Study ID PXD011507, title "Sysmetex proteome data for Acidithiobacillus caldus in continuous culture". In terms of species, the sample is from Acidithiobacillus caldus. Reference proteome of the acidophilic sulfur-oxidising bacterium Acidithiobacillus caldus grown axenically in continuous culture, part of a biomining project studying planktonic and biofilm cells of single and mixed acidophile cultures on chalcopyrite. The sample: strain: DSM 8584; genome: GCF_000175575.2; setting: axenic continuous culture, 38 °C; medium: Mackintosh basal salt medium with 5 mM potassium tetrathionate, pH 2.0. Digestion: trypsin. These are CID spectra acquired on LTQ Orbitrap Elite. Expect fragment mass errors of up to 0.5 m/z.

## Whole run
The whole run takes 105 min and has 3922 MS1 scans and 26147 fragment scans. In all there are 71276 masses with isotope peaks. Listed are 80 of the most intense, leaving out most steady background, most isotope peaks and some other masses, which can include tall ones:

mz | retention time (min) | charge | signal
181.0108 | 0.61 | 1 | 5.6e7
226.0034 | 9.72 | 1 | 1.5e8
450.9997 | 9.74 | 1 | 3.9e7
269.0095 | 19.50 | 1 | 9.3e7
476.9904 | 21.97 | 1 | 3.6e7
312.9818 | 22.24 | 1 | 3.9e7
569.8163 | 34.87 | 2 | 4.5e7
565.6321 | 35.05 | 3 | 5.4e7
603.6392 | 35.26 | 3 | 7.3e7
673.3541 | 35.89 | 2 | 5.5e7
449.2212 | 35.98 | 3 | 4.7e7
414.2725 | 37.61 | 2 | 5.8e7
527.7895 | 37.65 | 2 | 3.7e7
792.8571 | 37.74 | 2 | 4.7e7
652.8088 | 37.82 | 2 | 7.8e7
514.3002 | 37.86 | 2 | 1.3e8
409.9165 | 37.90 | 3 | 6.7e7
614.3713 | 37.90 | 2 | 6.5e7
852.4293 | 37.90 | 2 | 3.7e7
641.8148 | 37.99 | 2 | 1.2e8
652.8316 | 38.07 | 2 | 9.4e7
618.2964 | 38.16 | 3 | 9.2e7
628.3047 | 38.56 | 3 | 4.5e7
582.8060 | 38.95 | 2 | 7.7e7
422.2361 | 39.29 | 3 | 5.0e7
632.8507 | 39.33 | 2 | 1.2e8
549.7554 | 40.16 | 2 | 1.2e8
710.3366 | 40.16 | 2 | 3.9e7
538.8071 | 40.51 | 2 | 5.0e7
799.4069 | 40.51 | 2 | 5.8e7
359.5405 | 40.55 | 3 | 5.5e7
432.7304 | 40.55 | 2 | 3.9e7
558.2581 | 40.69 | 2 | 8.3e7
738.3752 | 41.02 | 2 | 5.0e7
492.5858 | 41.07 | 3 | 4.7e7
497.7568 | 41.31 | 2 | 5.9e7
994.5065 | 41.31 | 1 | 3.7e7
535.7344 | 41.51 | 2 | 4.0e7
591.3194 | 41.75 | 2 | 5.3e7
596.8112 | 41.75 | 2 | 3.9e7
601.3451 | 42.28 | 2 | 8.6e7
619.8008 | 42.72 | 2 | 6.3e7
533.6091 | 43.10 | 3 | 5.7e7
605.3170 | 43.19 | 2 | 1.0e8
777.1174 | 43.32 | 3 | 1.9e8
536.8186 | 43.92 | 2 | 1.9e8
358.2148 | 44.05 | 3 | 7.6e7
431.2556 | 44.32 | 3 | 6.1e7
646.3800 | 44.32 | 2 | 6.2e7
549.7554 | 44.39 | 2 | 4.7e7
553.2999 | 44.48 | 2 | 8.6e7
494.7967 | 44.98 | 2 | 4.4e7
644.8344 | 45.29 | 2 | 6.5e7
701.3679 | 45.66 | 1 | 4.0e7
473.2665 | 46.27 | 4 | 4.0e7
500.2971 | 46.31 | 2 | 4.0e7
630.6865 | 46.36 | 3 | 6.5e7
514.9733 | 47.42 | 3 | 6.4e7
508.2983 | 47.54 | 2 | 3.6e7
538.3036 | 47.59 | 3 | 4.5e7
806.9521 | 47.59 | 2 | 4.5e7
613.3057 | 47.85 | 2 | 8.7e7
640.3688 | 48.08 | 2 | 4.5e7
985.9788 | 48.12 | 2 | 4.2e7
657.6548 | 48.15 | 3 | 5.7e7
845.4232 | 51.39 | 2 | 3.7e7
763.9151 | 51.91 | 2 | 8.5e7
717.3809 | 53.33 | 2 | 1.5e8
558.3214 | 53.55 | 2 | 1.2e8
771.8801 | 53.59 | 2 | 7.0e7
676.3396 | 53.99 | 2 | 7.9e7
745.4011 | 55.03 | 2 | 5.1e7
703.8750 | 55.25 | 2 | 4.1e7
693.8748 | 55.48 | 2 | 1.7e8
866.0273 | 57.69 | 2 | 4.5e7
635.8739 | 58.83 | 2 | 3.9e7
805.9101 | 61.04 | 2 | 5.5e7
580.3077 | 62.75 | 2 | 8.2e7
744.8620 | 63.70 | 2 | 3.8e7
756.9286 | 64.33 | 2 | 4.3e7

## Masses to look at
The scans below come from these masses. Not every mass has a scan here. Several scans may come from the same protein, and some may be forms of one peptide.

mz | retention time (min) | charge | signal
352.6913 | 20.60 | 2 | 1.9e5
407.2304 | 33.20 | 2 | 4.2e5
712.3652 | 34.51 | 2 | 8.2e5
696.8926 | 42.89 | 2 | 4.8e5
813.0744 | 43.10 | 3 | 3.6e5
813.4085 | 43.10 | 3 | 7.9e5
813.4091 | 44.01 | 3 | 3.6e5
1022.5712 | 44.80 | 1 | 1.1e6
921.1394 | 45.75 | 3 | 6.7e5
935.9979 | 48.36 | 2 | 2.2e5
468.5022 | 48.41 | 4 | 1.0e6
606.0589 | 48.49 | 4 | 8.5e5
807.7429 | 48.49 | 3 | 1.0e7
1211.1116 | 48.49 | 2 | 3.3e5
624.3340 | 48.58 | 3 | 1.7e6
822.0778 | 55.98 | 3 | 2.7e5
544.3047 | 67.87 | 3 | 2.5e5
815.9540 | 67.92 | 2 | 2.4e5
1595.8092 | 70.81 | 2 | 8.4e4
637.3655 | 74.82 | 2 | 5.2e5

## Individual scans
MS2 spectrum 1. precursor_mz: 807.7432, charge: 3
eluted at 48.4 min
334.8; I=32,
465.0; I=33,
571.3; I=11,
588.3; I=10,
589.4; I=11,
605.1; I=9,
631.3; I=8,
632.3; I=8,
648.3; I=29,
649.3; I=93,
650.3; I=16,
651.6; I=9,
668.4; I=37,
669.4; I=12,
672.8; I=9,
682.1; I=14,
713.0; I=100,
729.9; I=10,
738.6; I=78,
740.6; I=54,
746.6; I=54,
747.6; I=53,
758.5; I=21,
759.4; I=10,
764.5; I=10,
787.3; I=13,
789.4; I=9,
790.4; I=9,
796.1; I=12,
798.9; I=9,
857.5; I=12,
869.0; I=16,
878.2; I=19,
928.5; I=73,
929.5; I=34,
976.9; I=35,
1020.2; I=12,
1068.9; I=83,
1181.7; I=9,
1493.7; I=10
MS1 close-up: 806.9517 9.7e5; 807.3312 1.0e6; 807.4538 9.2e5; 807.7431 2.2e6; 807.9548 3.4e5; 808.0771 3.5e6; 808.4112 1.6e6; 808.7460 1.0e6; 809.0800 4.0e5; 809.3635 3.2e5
Explained peaks: y20+++ at 713.0, y20++ at 1068.9, b15-H2O++ at 738.6, y8 at 928.5, y21+++ at 746.6, y6 at 668.4, y18++ at 976.9, y8 isotope at 929.5, y8++ at 465.0, y6++ at 334.8, b14++ at 682.1, b16-H2O++ or b16-NH3++ at 787.3, y6 isotope at 669.4, y19++ at 1020.2, b16++ at 796.1, y5 at 571.3, b15 at 1493.7, y18+++ at 651.6, b14-H2O++ at 672.8
Call: LATPSPSPRPSAEAMPYPPMPAR
Assignment confidence: high
Source protein: Pilus assembly protein FimV (BAE27_00580, A0A1E7YR21)

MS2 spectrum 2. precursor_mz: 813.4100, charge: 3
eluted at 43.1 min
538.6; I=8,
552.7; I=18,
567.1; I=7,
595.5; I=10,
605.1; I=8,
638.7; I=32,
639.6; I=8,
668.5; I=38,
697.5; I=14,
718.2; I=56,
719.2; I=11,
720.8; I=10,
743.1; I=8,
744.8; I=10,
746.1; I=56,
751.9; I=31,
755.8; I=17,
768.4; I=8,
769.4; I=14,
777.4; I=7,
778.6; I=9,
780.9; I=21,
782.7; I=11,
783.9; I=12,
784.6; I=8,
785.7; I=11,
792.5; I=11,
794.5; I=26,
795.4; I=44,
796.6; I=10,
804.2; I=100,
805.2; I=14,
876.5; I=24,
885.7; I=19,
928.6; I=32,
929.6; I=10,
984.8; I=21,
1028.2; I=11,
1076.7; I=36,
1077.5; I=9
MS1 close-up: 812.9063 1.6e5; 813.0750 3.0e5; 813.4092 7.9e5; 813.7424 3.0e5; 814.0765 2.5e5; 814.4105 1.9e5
Explained peaks: b16++ at 804.2, y20+++ at 718.2, y6 at 668.5, y20++ at 1076.7, y11++ at 638.7, y8 at 928.6, y21+++ at 751.9, b17-H2O++ at 876.5, y18++ at 984.8, b17++ at 885.7, b15++ at 755.8, y19++ at 1028.2, y8 isotope at 929.6, y16+++ at 595.5, b6 at 567.1
Call: LATPSPSPRPSAEAM(ox)PYPPMPAR via the M+1 peak
Assignment confidence: moderate
Source protein: Pilus assembly protein FimV (BAE27_00580, A0A1E7YR21), if the peptide is right

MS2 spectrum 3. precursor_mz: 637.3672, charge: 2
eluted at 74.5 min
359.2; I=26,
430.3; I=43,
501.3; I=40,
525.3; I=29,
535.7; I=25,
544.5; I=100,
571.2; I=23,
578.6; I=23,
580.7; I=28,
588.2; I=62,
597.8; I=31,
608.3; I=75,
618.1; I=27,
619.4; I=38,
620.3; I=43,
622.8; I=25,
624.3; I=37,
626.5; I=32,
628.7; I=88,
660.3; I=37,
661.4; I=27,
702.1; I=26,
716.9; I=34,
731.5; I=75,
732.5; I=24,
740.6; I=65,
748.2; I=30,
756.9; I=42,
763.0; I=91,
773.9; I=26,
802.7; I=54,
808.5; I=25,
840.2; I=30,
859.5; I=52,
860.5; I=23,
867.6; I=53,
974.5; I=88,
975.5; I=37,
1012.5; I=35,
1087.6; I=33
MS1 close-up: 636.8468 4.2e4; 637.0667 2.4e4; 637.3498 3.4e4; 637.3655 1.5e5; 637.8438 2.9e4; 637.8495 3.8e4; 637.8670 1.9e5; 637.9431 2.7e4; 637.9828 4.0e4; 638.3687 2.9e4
Explained peaks: y10++ at 544.5, p-H2O++ at 628.7, y9 at 974.5, y7 at 731.5, y8 at 859.5, y4 at 430.3, y5 at 501.3, b6-H2O at 624.3, y9 isotope at 975.5, y10 at 1087.6, b5-H2O at 525.3, y3 at 359.2, y7 isotope at 732.5, y8 isotope at 860.5
Call: VSLDQVMAALVK
Assignment confidence: very high
Source protein: Pilus assembly protein FimV (BAE27_00580, A0A1E7YR21)

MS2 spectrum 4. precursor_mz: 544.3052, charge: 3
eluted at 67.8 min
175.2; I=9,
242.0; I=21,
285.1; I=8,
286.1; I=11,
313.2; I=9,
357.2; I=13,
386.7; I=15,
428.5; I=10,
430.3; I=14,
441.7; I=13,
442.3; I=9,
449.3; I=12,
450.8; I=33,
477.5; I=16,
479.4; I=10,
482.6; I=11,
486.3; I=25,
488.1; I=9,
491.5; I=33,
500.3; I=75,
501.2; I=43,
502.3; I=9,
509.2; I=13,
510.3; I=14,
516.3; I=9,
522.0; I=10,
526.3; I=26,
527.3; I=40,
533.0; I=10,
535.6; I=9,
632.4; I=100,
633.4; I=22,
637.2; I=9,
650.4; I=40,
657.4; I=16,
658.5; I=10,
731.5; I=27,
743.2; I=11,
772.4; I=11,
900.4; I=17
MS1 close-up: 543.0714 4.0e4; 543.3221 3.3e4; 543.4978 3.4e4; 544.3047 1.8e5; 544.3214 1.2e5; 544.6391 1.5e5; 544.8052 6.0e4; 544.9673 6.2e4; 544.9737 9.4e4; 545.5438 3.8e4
Explained peaks: y6 at 632.4, b9++ at 500.3, b5-NH3 at 527.3, b8++ at 450.8, b9-H2O++ at 491.5, y7 at 731.5, b5-H2O at 526.3, y6 isotope at 633.4, b8 at 900.4, b6 at 657.4, y13+++ at 477.5, b7++ at 386.7, y4 at 430.3, b8-H2O++ at 441.7, b14++ at 743.2, b7 or y14++ at 772.4, y9++ at 488.1, b12++ or y12++ at 637.2, a5 at 516.3
Call: SNRVSLDQVMAALVK
Assignment confidence: very high
Source protein: Pilus assembly protein FimV (BAE27_00580, A0A1E7YR21)

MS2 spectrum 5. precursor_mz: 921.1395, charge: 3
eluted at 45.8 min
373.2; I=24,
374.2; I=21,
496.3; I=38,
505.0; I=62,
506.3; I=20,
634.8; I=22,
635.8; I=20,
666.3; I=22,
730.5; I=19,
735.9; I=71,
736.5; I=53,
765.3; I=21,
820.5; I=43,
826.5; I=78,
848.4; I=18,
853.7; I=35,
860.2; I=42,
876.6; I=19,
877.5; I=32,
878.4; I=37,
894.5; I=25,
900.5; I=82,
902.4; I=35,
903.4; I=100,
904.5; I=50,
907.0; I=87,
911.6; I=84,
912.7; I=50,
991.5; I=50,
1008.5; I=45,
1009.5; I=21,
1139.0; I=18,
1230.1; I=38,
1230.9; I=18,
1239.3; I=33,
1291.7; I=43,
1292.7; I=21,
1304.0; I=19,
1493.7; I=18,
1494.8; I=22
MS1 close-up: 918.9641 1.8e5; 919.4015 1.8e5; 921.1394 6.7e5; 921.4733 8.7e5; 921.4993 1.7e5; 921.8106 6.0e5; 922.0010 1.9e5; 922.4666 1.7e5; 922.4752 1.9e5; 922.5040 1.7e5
Compared with scan 1, this peptide measures about 340.19 Da heavier. Shared peaks include scan 1's b15. Shifted by that mass, divided by the ion's charge: scan 1's y5 to 911.6 (y8 here), y6 to 1008.5 (y9 here), y6++ to 505.0 (y9++ here), y8++ to 634.8 (y11++ here), y20+++ to 826.5 (y23+++ here).
Explained peaks: y8 at 911.6, y23+++ at 826.5, y13++ at 735.9, y9++ at 505.0, y8 isotope at 912.7, y9 at 1008.5, b13 at 1291.7, y24+++ at 860.2, b17++ at 877.5, y8-NH3 at 894.5, y6-NH3 at 666.3, y11++ at 634.8, y9 isotope at 1009.5, b13 isotope at 1292.7, b15 at 1493.7
Call: LATPSPSPRPSAEAMPYPPMPARSPR
Assignment confidence: low
Source protein: Pilus assembly protein FimV (BAE27_00580, A0A1E7YR21), if the peptide is right

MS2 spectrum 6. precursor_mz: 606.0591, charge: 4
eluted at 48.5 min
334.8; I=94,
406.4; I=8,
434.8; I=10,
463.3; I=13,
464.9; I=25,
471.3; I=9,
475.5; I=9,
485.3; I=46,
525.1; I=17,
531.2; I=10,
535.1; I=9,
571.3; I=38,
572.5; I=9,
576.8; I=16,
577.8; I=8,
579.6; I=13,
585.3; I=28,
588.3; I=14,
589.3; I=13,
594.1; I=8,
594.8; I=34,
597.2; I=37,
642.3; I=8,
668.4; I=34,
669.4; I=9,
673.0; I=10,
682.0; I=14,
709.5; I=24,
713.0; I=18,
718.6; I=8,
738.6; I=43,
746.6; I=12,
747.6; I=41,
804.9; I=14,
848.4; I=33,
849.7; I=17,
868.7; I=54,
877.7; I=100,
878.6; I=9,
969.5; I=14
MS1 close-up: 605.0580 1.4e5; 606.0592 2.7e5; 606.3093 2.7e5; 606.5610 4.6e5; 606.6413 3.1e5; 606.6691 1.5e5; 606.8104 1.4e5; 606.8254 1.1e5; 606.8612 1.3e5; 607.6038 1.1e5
The same neutral mass as scan 1, at another charge and at about the same time. Shared peaks include scan 1's b14++, y5, y6, y6++, y8++, y20+++ and y21+++.
Explained peaks: b17++ at 877.7, y6++ at 334.8, b15-H2O++ at 738.6, b15++ at 747.6, y5 at 571.3, y6 at 668.4, y8++ at 464.9, y13++ at 709.5, y20+++ at 713.0, b14++ at 682.0, y21+++ at 746.6, b14-H2O++ at 673.0, y5 isotope at 572.5, y6 isotope at 669.4
Call: LATPSPSPRPSAEAMPYPPMPAR
Assignment confidence: high
Source protein: Pilus assembly protein FimV (BAE27_00580, A0A1E7YR21)

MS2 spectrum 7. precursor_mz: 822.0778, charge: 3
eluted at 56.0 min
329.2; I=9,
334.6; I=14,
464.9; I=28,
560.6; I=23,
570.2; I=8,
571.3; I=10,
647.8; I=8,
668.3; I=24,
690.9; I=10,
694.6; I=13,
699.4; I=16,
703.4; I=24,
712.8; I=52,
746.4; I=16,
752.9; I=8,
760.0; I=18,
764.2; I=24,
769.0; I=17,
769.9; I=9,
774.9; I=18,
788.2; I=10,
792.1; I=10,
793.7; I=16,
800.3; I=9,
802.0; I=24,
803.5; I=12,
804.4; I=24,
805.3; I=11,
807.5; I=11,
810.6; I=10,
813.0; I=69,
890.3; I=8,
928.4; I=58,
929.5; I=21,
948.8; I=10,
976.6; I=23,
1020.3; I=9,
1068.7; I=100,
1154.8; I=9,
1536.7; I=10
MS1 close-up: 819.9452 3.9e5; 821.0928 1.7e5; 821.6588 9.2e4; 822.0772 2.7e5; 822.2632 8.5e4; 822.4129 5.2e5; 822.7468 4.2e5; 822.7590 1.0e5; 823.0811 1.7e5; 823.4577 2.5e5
Explained peaks: y20++ at 1068.7, y8 at 928.4, y20+++ at 712.8, y8++ at 464.9, b14++ at 703.4, y6 at 668.3, y18++ at 976.6, y8 isotope at 929.5, b15-H2O++ at 760.0, b15++ at 769.0, y21+++ at 746.4, y6++ at 334.6, b14-H2O++ at 694.6, b15 at 1536.7, y5 at 571.3, b3 at 329.2, y19++ at 1020.3, y22++ at 1154.8
Call: (carb)-LATPSPSPRPSAEAMPYPPMPAR
Assignment confidence: very low
Source protein: Pilus assembly protein FimV (BAE27_00580, A0A1E7YR21), if the peptide is right

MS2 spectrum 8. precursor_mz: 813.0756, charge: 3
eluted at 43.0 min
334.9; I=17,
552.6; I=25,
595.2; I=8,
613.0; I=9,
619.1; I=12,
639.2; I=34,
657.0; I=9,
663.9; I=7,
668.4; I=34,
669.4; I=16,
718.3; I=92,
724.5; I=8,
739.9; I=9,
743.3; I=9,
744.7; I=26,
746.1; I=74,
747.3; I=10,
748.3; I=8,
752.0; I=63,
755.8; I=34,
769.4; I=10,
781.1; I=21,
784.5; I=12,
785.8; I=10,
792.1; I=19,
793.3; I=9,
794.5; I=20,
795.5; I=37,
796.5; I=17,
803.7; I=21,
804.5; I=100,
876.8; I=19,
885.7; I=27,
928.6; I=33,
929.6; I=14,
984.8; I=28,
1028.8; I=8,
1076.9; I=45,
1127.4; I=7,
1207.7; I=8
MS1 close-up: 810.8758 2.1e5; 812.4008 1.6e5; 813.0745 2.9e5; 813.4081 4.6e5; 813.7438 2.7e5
Relative to scan 1, the neutral mass is about 16.00 Da heavier. Recurring here: that scan's y6, y6++ and y8. Shifted by that mass, divided by the ion's charge: scan 1's b16++ to 803.7, y18++ to 984.8, y18+++ to 657.0, y20++ to 1076.9, y20+++ to 718.3.
Explained peaks: y20+++ at 718.3, y21+++ at 752.0, y20++ at 1076.9, b15++ at 755.8, y6 at 668.4, y8 at 928.6, y18++ at 984.8, b17++ at 885.7, b16++ at 803.7, y6++ at 334.9, y6 isotope at 669.4, y8 isotope at 929.6, y18+++ at 657.0, y16+++ at 595.2, y21++ at 1127.4
Call: LATPSPSPRPSAEAM(ox)PYPPMPAR
Assignment confidence: high
Source protein: Pilus assembly protein FimV (BAE27_00580, A0A1E7YR21)

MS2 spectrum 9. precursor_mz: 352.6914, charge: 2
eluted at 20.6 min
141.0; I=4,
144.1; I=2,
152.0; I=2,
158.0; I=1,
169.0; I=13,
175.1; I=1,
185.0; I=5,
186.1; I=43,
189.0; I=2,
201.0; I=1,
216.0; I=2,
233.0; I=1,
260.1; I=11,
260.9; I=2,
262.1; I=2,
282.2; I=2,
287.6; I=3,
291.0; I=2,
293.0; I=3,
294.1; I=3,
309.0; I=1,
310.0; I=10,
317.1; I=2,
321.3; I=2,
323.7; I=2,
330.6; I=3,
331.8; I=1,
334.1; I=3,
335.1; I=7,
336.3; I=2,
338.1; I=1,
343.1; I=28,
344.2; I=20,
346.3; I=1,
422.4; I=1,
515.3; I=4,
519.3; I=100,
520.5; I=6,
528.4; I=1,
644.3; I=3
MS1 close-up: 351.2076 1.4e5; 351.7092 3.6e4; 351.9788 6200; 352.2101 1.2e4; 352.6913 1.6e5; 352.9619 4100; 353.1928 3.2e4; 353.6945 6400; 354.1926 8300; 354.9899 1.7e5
Explained peaks: y5 at 519.3, b2 at 186.1, b2-NH3 at 169.0, y5++ at 260.1, y5 isotope at 520.5, y2 at 294.1, y6++ at 317.1
Call: ANPGAFK
Assignment confidence: low
Source protein: Pilus assembly protein FimV (BAE27_00580, A0A1E7YR21), if the peptide is right

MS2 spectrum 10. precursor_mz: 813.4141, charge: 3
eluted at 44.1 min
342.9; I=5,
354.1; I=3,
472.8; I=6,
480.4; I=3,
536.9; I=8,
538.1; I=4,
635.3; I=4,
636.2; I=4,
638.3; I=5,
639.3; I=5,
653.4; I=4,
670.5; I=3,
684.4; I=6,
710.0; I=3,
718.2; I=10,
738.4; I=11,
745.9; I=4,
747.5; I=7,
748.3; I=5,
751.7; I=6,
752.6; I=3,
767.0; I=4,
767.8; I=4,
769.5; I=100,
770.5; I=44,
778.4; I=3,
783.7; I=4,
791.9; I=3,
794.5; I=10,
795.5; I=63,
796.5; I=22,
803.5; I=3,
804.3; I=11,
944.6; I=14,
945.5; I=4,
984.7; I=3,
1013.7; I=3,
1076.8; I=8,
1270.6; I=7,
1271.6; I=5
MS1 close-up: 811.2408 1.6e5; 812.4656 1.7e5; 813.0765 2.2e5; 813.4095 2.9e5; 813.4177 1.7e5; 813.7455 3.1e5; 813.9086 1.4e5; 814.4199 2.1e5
Explained peaks: y22-H2O+++ at 769.5, b16++ at 795.5, y8 at 944.6, b15-H2O++ at 738.4, y20+++ at 718.2, y20++ at 1076.8, b15++ at 747.5, y8++ at 472.8, y6 at 684.4, y11++ at 638.3, y6++ at 342.9, y8 isotope at 945.5, y18++ at 984.7
Call: LATPSPSPRPSAEAMPYPPM(ox)PAR via the M+1 peak
Assignment confidence: low
Source protein: Pilus assembly protein FimV (BAE27_00580, A0A1E7YR21), if the peptide is right

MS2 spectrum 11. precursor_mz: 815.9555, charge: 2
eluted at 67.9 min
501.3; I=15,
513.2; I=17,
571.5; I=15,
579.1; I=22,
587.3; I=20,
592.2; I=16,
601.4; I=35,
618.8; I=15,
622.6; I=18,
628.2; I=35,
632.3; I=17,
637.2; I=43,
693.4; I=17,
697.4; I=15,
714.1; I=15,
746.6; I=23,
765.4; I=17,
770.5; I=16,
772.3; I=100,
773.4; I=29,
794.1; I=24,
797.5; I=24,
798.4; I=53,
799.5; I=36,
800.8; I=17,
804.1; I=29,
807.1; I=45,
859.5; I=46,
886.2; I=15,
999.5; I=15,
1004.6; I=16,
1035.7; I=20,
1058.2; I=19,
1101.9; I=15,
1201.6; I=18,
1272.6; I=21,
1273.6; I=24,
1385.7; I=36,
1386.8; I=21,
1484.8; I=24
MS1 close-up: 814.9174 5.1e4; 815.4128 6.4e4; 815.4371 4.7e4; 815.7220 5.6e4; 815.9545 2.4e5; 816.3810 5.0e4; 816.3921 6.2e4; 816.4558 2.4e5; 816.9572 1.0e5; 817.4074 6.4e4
Explained peaks: b7 at 772.3, y8 at 859.5, p-H2O++ at 807.1, y12++ or b12++ at 637.2, b13 at 1385.7, b11++ at 601.4, b7 isotope at 773.4, b14 at 1484.8, y12 at 1273.6, b12 at 1272.6, b13 isotope at 1386.8, b11 at 1201.6, b13++ at 693.4, y6 at 632.3, b9 at 999.5, y5 at 501.3
Call: SNRVSLDQVMAALVK
Assignment confidence: very high
Source protein: Pilus assembly protein FimV (BAE27_00580, A0A1E7YR21)

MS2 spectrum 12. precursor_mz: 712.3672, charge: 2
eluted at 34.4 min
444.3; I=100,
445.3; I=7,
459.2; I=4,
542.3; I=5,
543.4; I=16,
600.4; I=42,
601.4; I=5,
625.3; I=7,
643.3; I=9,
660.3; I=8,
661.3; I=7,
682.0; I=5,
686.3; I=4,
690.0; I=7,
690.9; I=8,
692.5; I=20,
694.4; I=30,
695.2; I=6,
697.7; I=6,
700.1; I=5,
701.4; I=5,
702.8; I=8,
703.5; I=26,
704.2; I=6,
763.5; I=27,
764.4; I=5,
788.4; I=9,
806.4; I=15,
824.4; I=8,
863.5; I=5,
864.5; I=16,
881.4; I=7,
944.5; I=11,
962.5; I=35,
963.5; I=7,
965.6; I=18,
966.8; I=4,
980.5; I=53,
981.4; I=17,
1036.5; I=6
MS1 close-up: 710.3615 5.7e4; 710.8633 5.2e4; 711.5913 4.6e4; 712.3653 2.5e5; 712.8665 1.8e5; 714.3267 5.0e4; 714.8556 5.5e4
Explained peaks: y4 at 444.3, b11 at 980.5, y6 at 600.4, b11-H2O at 962.5, y7 at 763.5, p-H2O++ at 703.5, y9 at 965.6, b11 isotope at 981.4, y5 at 543.4, y8 at 864.5, b9-H2O at 806.4, b8-H2O at 643.3, b9 at 824.4, y4 isotope at 445.3, b10 at 881.4, b11-H2O isotope at 963.5, b8 at 661.3, y10 at 1036.5, b10-H2O at 863.5, y7 isotope at 764.4, b7-H2O at 542.3, y6 isotope at 601.4, b6 at 459.2, y9 isotope at 966.8
Call: ASSAAATTYGVPATR
Assignment confidence: very high
Source protein: Pilus assembly protein FimV (BAE27_00580, A0A1E7YR21)

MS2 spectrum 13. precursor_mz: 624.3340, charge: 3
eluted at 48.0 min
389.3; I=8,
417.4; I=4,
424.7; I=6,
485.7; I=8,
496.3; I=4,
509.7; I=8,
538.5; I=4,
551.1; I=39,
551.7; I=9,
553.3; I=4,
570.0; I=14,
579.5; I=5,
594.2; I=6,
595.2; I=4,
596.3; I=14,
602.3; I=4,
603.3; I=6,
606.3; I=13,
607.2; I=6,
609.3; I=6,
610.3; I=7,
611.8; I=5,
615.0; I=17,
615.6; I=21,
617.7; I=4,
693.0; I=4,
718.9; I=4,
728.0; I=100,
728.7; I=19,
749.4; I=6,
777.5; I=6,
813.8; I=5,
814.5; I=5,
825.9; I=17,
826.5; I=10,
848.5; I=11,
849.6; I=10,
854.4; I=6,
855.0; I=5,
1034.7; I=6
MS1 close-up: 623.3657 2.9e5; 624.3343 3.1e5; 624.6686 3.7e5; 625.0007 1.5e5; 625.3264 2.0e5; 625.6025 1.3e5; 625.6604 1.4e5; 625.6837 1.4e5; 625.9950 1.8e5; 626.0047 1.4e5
Explained peaks: y12++ at 728.0, y14+++ at 551.1, y10++ at 615.0, y14++ at 825.9, y10-NH3++ or y10-H2O++ at 606.3, y13++ at 777.5, y5 at 602.3, b4 at 417.4, b12++ at 693.0
Call: YGPVPEHQTLFDIARK
Assignment confidence: very high
Source protein: Pilus assembly protein FimV (BAE27_00580, A0A1E7YR21)

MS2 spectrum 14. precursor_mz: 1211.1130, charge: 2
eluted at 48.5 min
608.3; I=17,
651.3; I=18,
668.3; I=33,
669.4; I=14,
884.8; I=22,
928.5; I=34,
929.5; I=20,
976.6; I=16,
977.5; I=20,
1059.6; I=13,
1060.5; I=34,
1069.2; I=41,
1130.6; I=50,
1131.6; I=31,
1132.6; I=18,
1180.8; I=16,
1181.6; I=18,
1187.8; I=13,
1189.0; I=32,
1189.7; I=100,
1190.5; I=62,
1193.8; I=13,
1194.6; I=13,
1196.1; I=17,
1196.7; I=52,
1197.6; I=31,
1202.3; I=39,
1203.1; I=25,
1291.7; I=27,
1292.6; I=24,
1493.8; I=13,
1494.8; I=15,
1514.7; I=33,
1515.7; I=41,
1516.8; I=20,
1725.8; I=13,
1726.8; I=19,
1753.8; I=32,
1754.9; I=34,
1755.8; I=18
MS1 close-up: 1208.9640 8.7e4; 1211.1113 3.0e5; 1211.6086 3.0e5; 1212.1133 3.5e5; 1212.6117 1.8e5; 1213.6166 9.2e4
The same neutral mass as scan 1, at another charge and at about the same time. The peaks in common include that scan's b15, y6 and y8.
Explained peaks: y10 at 1130.6, p-H2O++ at 1202.3, y8 at 928.5, b17 isotope at 1754.9, y14 at 1514.7, y6 at 668.3, b17 at 1753.8, y10 isotope at 1131.6, b13 at 1291.7, b13 isotope at 1292.6, y8 isotope at 929.5, y6-NH3 at 651.3, a10 or y18++ at 976.6, b15 isotope at 1494.8, y6 isotope at 669.4, b15 at 1493.8, y9 at 1059.6
Call: LATPSPSPRPSAEAMPYPPMPAR
Assignment confidence: high
Source protein: Pilus assembly protein FimV (BAE27_00580, A0A1E7YR21)

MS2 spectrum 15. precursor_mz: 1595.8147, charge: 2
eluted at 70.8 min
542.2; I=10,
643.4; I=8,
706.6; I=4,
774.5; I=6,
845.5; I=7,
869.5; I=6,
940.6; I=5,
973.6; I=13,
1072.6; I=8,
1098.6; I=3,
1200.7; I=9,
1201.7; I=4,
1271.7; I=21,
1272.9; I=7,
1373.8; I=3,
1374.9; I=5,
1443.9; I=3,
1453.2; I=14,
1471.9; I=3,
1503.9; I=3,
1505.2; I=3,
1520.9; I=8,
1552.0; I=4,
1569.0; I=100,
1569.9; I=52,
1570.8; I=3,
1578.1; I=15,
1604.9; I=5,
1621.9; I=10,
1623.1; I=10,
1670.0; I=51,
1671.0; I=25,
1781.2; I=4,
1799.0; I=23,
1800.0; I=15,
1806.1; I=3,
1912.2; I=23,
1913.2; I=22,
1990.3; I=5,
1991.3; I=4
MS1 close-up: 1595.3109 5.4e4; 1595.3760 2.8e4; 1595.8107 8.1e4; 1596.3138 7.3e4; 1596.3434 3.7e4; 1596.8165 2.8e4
Explained peaks: y15 at 1569.0, y15 isotope at 1569.9, y16 at 1670.0, y16 isotope at 1671.0, y18 at 1912.2, y17 at 1799.0, y18 isotope at 1913.2, y12 at 1271.7, y17 isotope at 1800.0, y27++ at 1453.2, y9 at 973.6, b15 at 1621.9, b15 isotope at 1623.1, y5 at 542.2, y11 at 1200.7, b14 at 1520.9, y10 at 1072.6, y6 at 643.4, y8 at 845.5, y7 at 774.5, b8-NH3 at 869.5, b13-NH3 at 1374.9, b9-NH3 at 940.6, b15-NH3 at 1604.9, b19 at 1990.3, b19 isotope at 1991.3, y11 isotope at 1201.7, y15-NH3 at 1552.0, b7-NH3 at 706.6, b14-NH3 at 1503.9, y14 at 1471.9, b13-H2O at 1373.8, b17 at 1806.1, y27-H2O++ at 1443.9, b11-NH3 at 1098.6
Call: NGNPNLLYAGTYLETPSLAQVQAMTPAQAR via the M+1 peak
Assignment confidence: very high
Source protein: Pilus assembly protein FimV (BAE27_00580, A0A1E7YR21)

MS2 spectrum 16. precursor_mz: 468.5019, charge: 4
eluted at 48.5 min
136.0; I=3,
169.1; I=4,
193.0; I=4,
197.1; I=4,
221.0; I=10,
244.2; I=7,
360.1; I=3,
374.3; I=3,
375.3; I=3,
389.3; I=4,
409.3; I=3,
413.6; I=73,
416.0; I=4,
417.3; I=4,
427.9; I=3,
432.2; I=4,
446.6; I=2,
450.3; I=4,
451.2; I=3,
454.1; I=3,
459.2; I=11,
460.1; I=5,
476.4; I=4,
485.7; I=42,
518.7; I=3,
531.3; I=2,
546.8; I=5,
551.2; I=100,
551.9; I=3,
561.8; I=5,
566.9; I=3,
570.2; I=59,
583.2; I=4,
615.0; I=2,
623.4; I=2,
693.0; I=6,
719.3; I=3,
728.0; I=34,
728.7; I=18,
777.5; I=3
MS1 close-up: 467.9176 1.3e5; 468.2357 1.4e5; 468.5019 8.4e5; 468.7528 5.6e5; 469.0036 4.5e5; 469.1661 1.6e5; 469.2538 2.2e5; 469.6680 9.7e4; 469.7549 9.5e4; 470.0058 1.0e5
The same neutral mass as scan 13, at another charge. Shared peaks include that scan's b4, b12++, y10++, y12++, y13++ and y14+++.
Explained peaks: y14+++ at 551.2, y15+++ at 570.2, y12+++ at 485.7, y12++ at 728.0, b2 at 221.0, b12++ at 693.0, b10++ at 561.8, b4 at 417.3, a2 at 193.0, y3 at 374.3, y13++ at 777.5, y10++ at 615.0
Call: YGPVPEHQTLFDIARK
Assignment confidence: very high
Source protein: Pilus assembly protein FimV (BAE27_00580, A0A1E7YR21)

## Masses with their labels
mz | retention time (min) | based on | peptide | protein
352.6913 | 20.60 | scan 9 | ANPGAFK (uncertain) | Pilus assembly protein FimV (A0A1E7YR21), if the peptide is right
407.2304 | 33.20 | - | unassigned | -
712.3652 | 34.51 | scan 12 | ASSAAATTYGVPATR | Pilus assembly protein FimV (A0A1E7YR21)
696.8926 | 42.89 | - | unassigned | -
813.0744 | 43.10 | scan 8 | LATPSPSPRPSAEAM(ox)PYPPMPAR | Pilus assembly protein FimV (A0A1E7YR21)
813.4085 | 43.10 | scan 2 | LATPSPSPRPSAEAM(ox)PYPPMPAR via the M+1 peak (uncertain) | Pilus assembly protein FimV (A0A1E7YR21), if the peptide is right
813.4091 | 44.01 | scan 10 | LATPSPSPRPSAEAMPYPPM(ox)PAR via the M+1 peak (only a guess) | Pilus assembly protein FimV (A0A1E7YR21), if the peptide is right
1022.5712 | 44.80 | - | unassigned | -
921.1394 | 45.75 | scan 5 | LATPSPSPRPSAEAMPYPPMPARSPR (uncertain) | Pilus assembly protein FimV (A0A1E7YR21), if the peptide is right
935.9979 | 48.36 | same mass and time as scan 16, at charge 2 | YGPVPEHQTLFDIARK | Pilus assembly protein FimV (A0A1E7YR21)
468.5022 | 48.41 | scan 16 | YGPVPEHQTLFDIARK | Pilus assembly protein FimV (A0A1E7YR21)
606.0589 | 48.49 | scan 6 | LATPSPSPRPSAEAMPYPPMPAR | Pilus assembly protein FimV (A0A1E7YR21)
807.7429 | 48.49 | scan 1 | LATPSPSPRPSAEAMPYPPMPAR | Pilus assembly protein FimV (A0A1E7YR21)
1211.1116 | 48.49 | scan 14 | LATPSPSPRPSAEAMPYPPMPAR | Pilus assembly protein FimV (A0A1E7YR21)
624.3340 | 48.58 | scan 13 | YGPVPEHQTLFDIARK | Pilus assembly protein FimV (A0A1E7YR21)
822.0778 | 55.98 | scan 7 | (carb)-LATPSPSPRPSAEAMPYPPMPAR (only a guess) | Pilus assembly protein FimV (A0A1E7YR21), if the peptide is right
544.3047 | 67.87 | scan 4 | SNRVSLDQVMAALVK | Pilus assembly protein FimV (A0A1E7YR21)
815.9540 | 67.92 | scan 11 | SNRVSLDQVMAALVK | Pilus assembly protein FimV (A0A1E7YR21)
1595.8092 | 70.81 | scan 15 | NGNPNLLYAGTYLETPSLAQVQAMTPAQAR via the M+1 peak | Pilus assembly protein FimV (A0A1E7YR21)
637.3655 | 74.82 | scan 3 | VSLDQVMAALVK | Pilus assembly protein FimV (A0A1E7YR21)

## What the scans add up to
- Scans 1, 3, 4, 6, 8, 11, 12, 13, 14, 15 and 16: 6 peptides of Pilus assembly protein FimV (BAE27_00580, A0A1E7YR21). These scans cover residues 118-155, 170-185, 189-203 and 211-240 of its 819 residues. Scans 2, 5, 7, 9 and 10 may belong here too.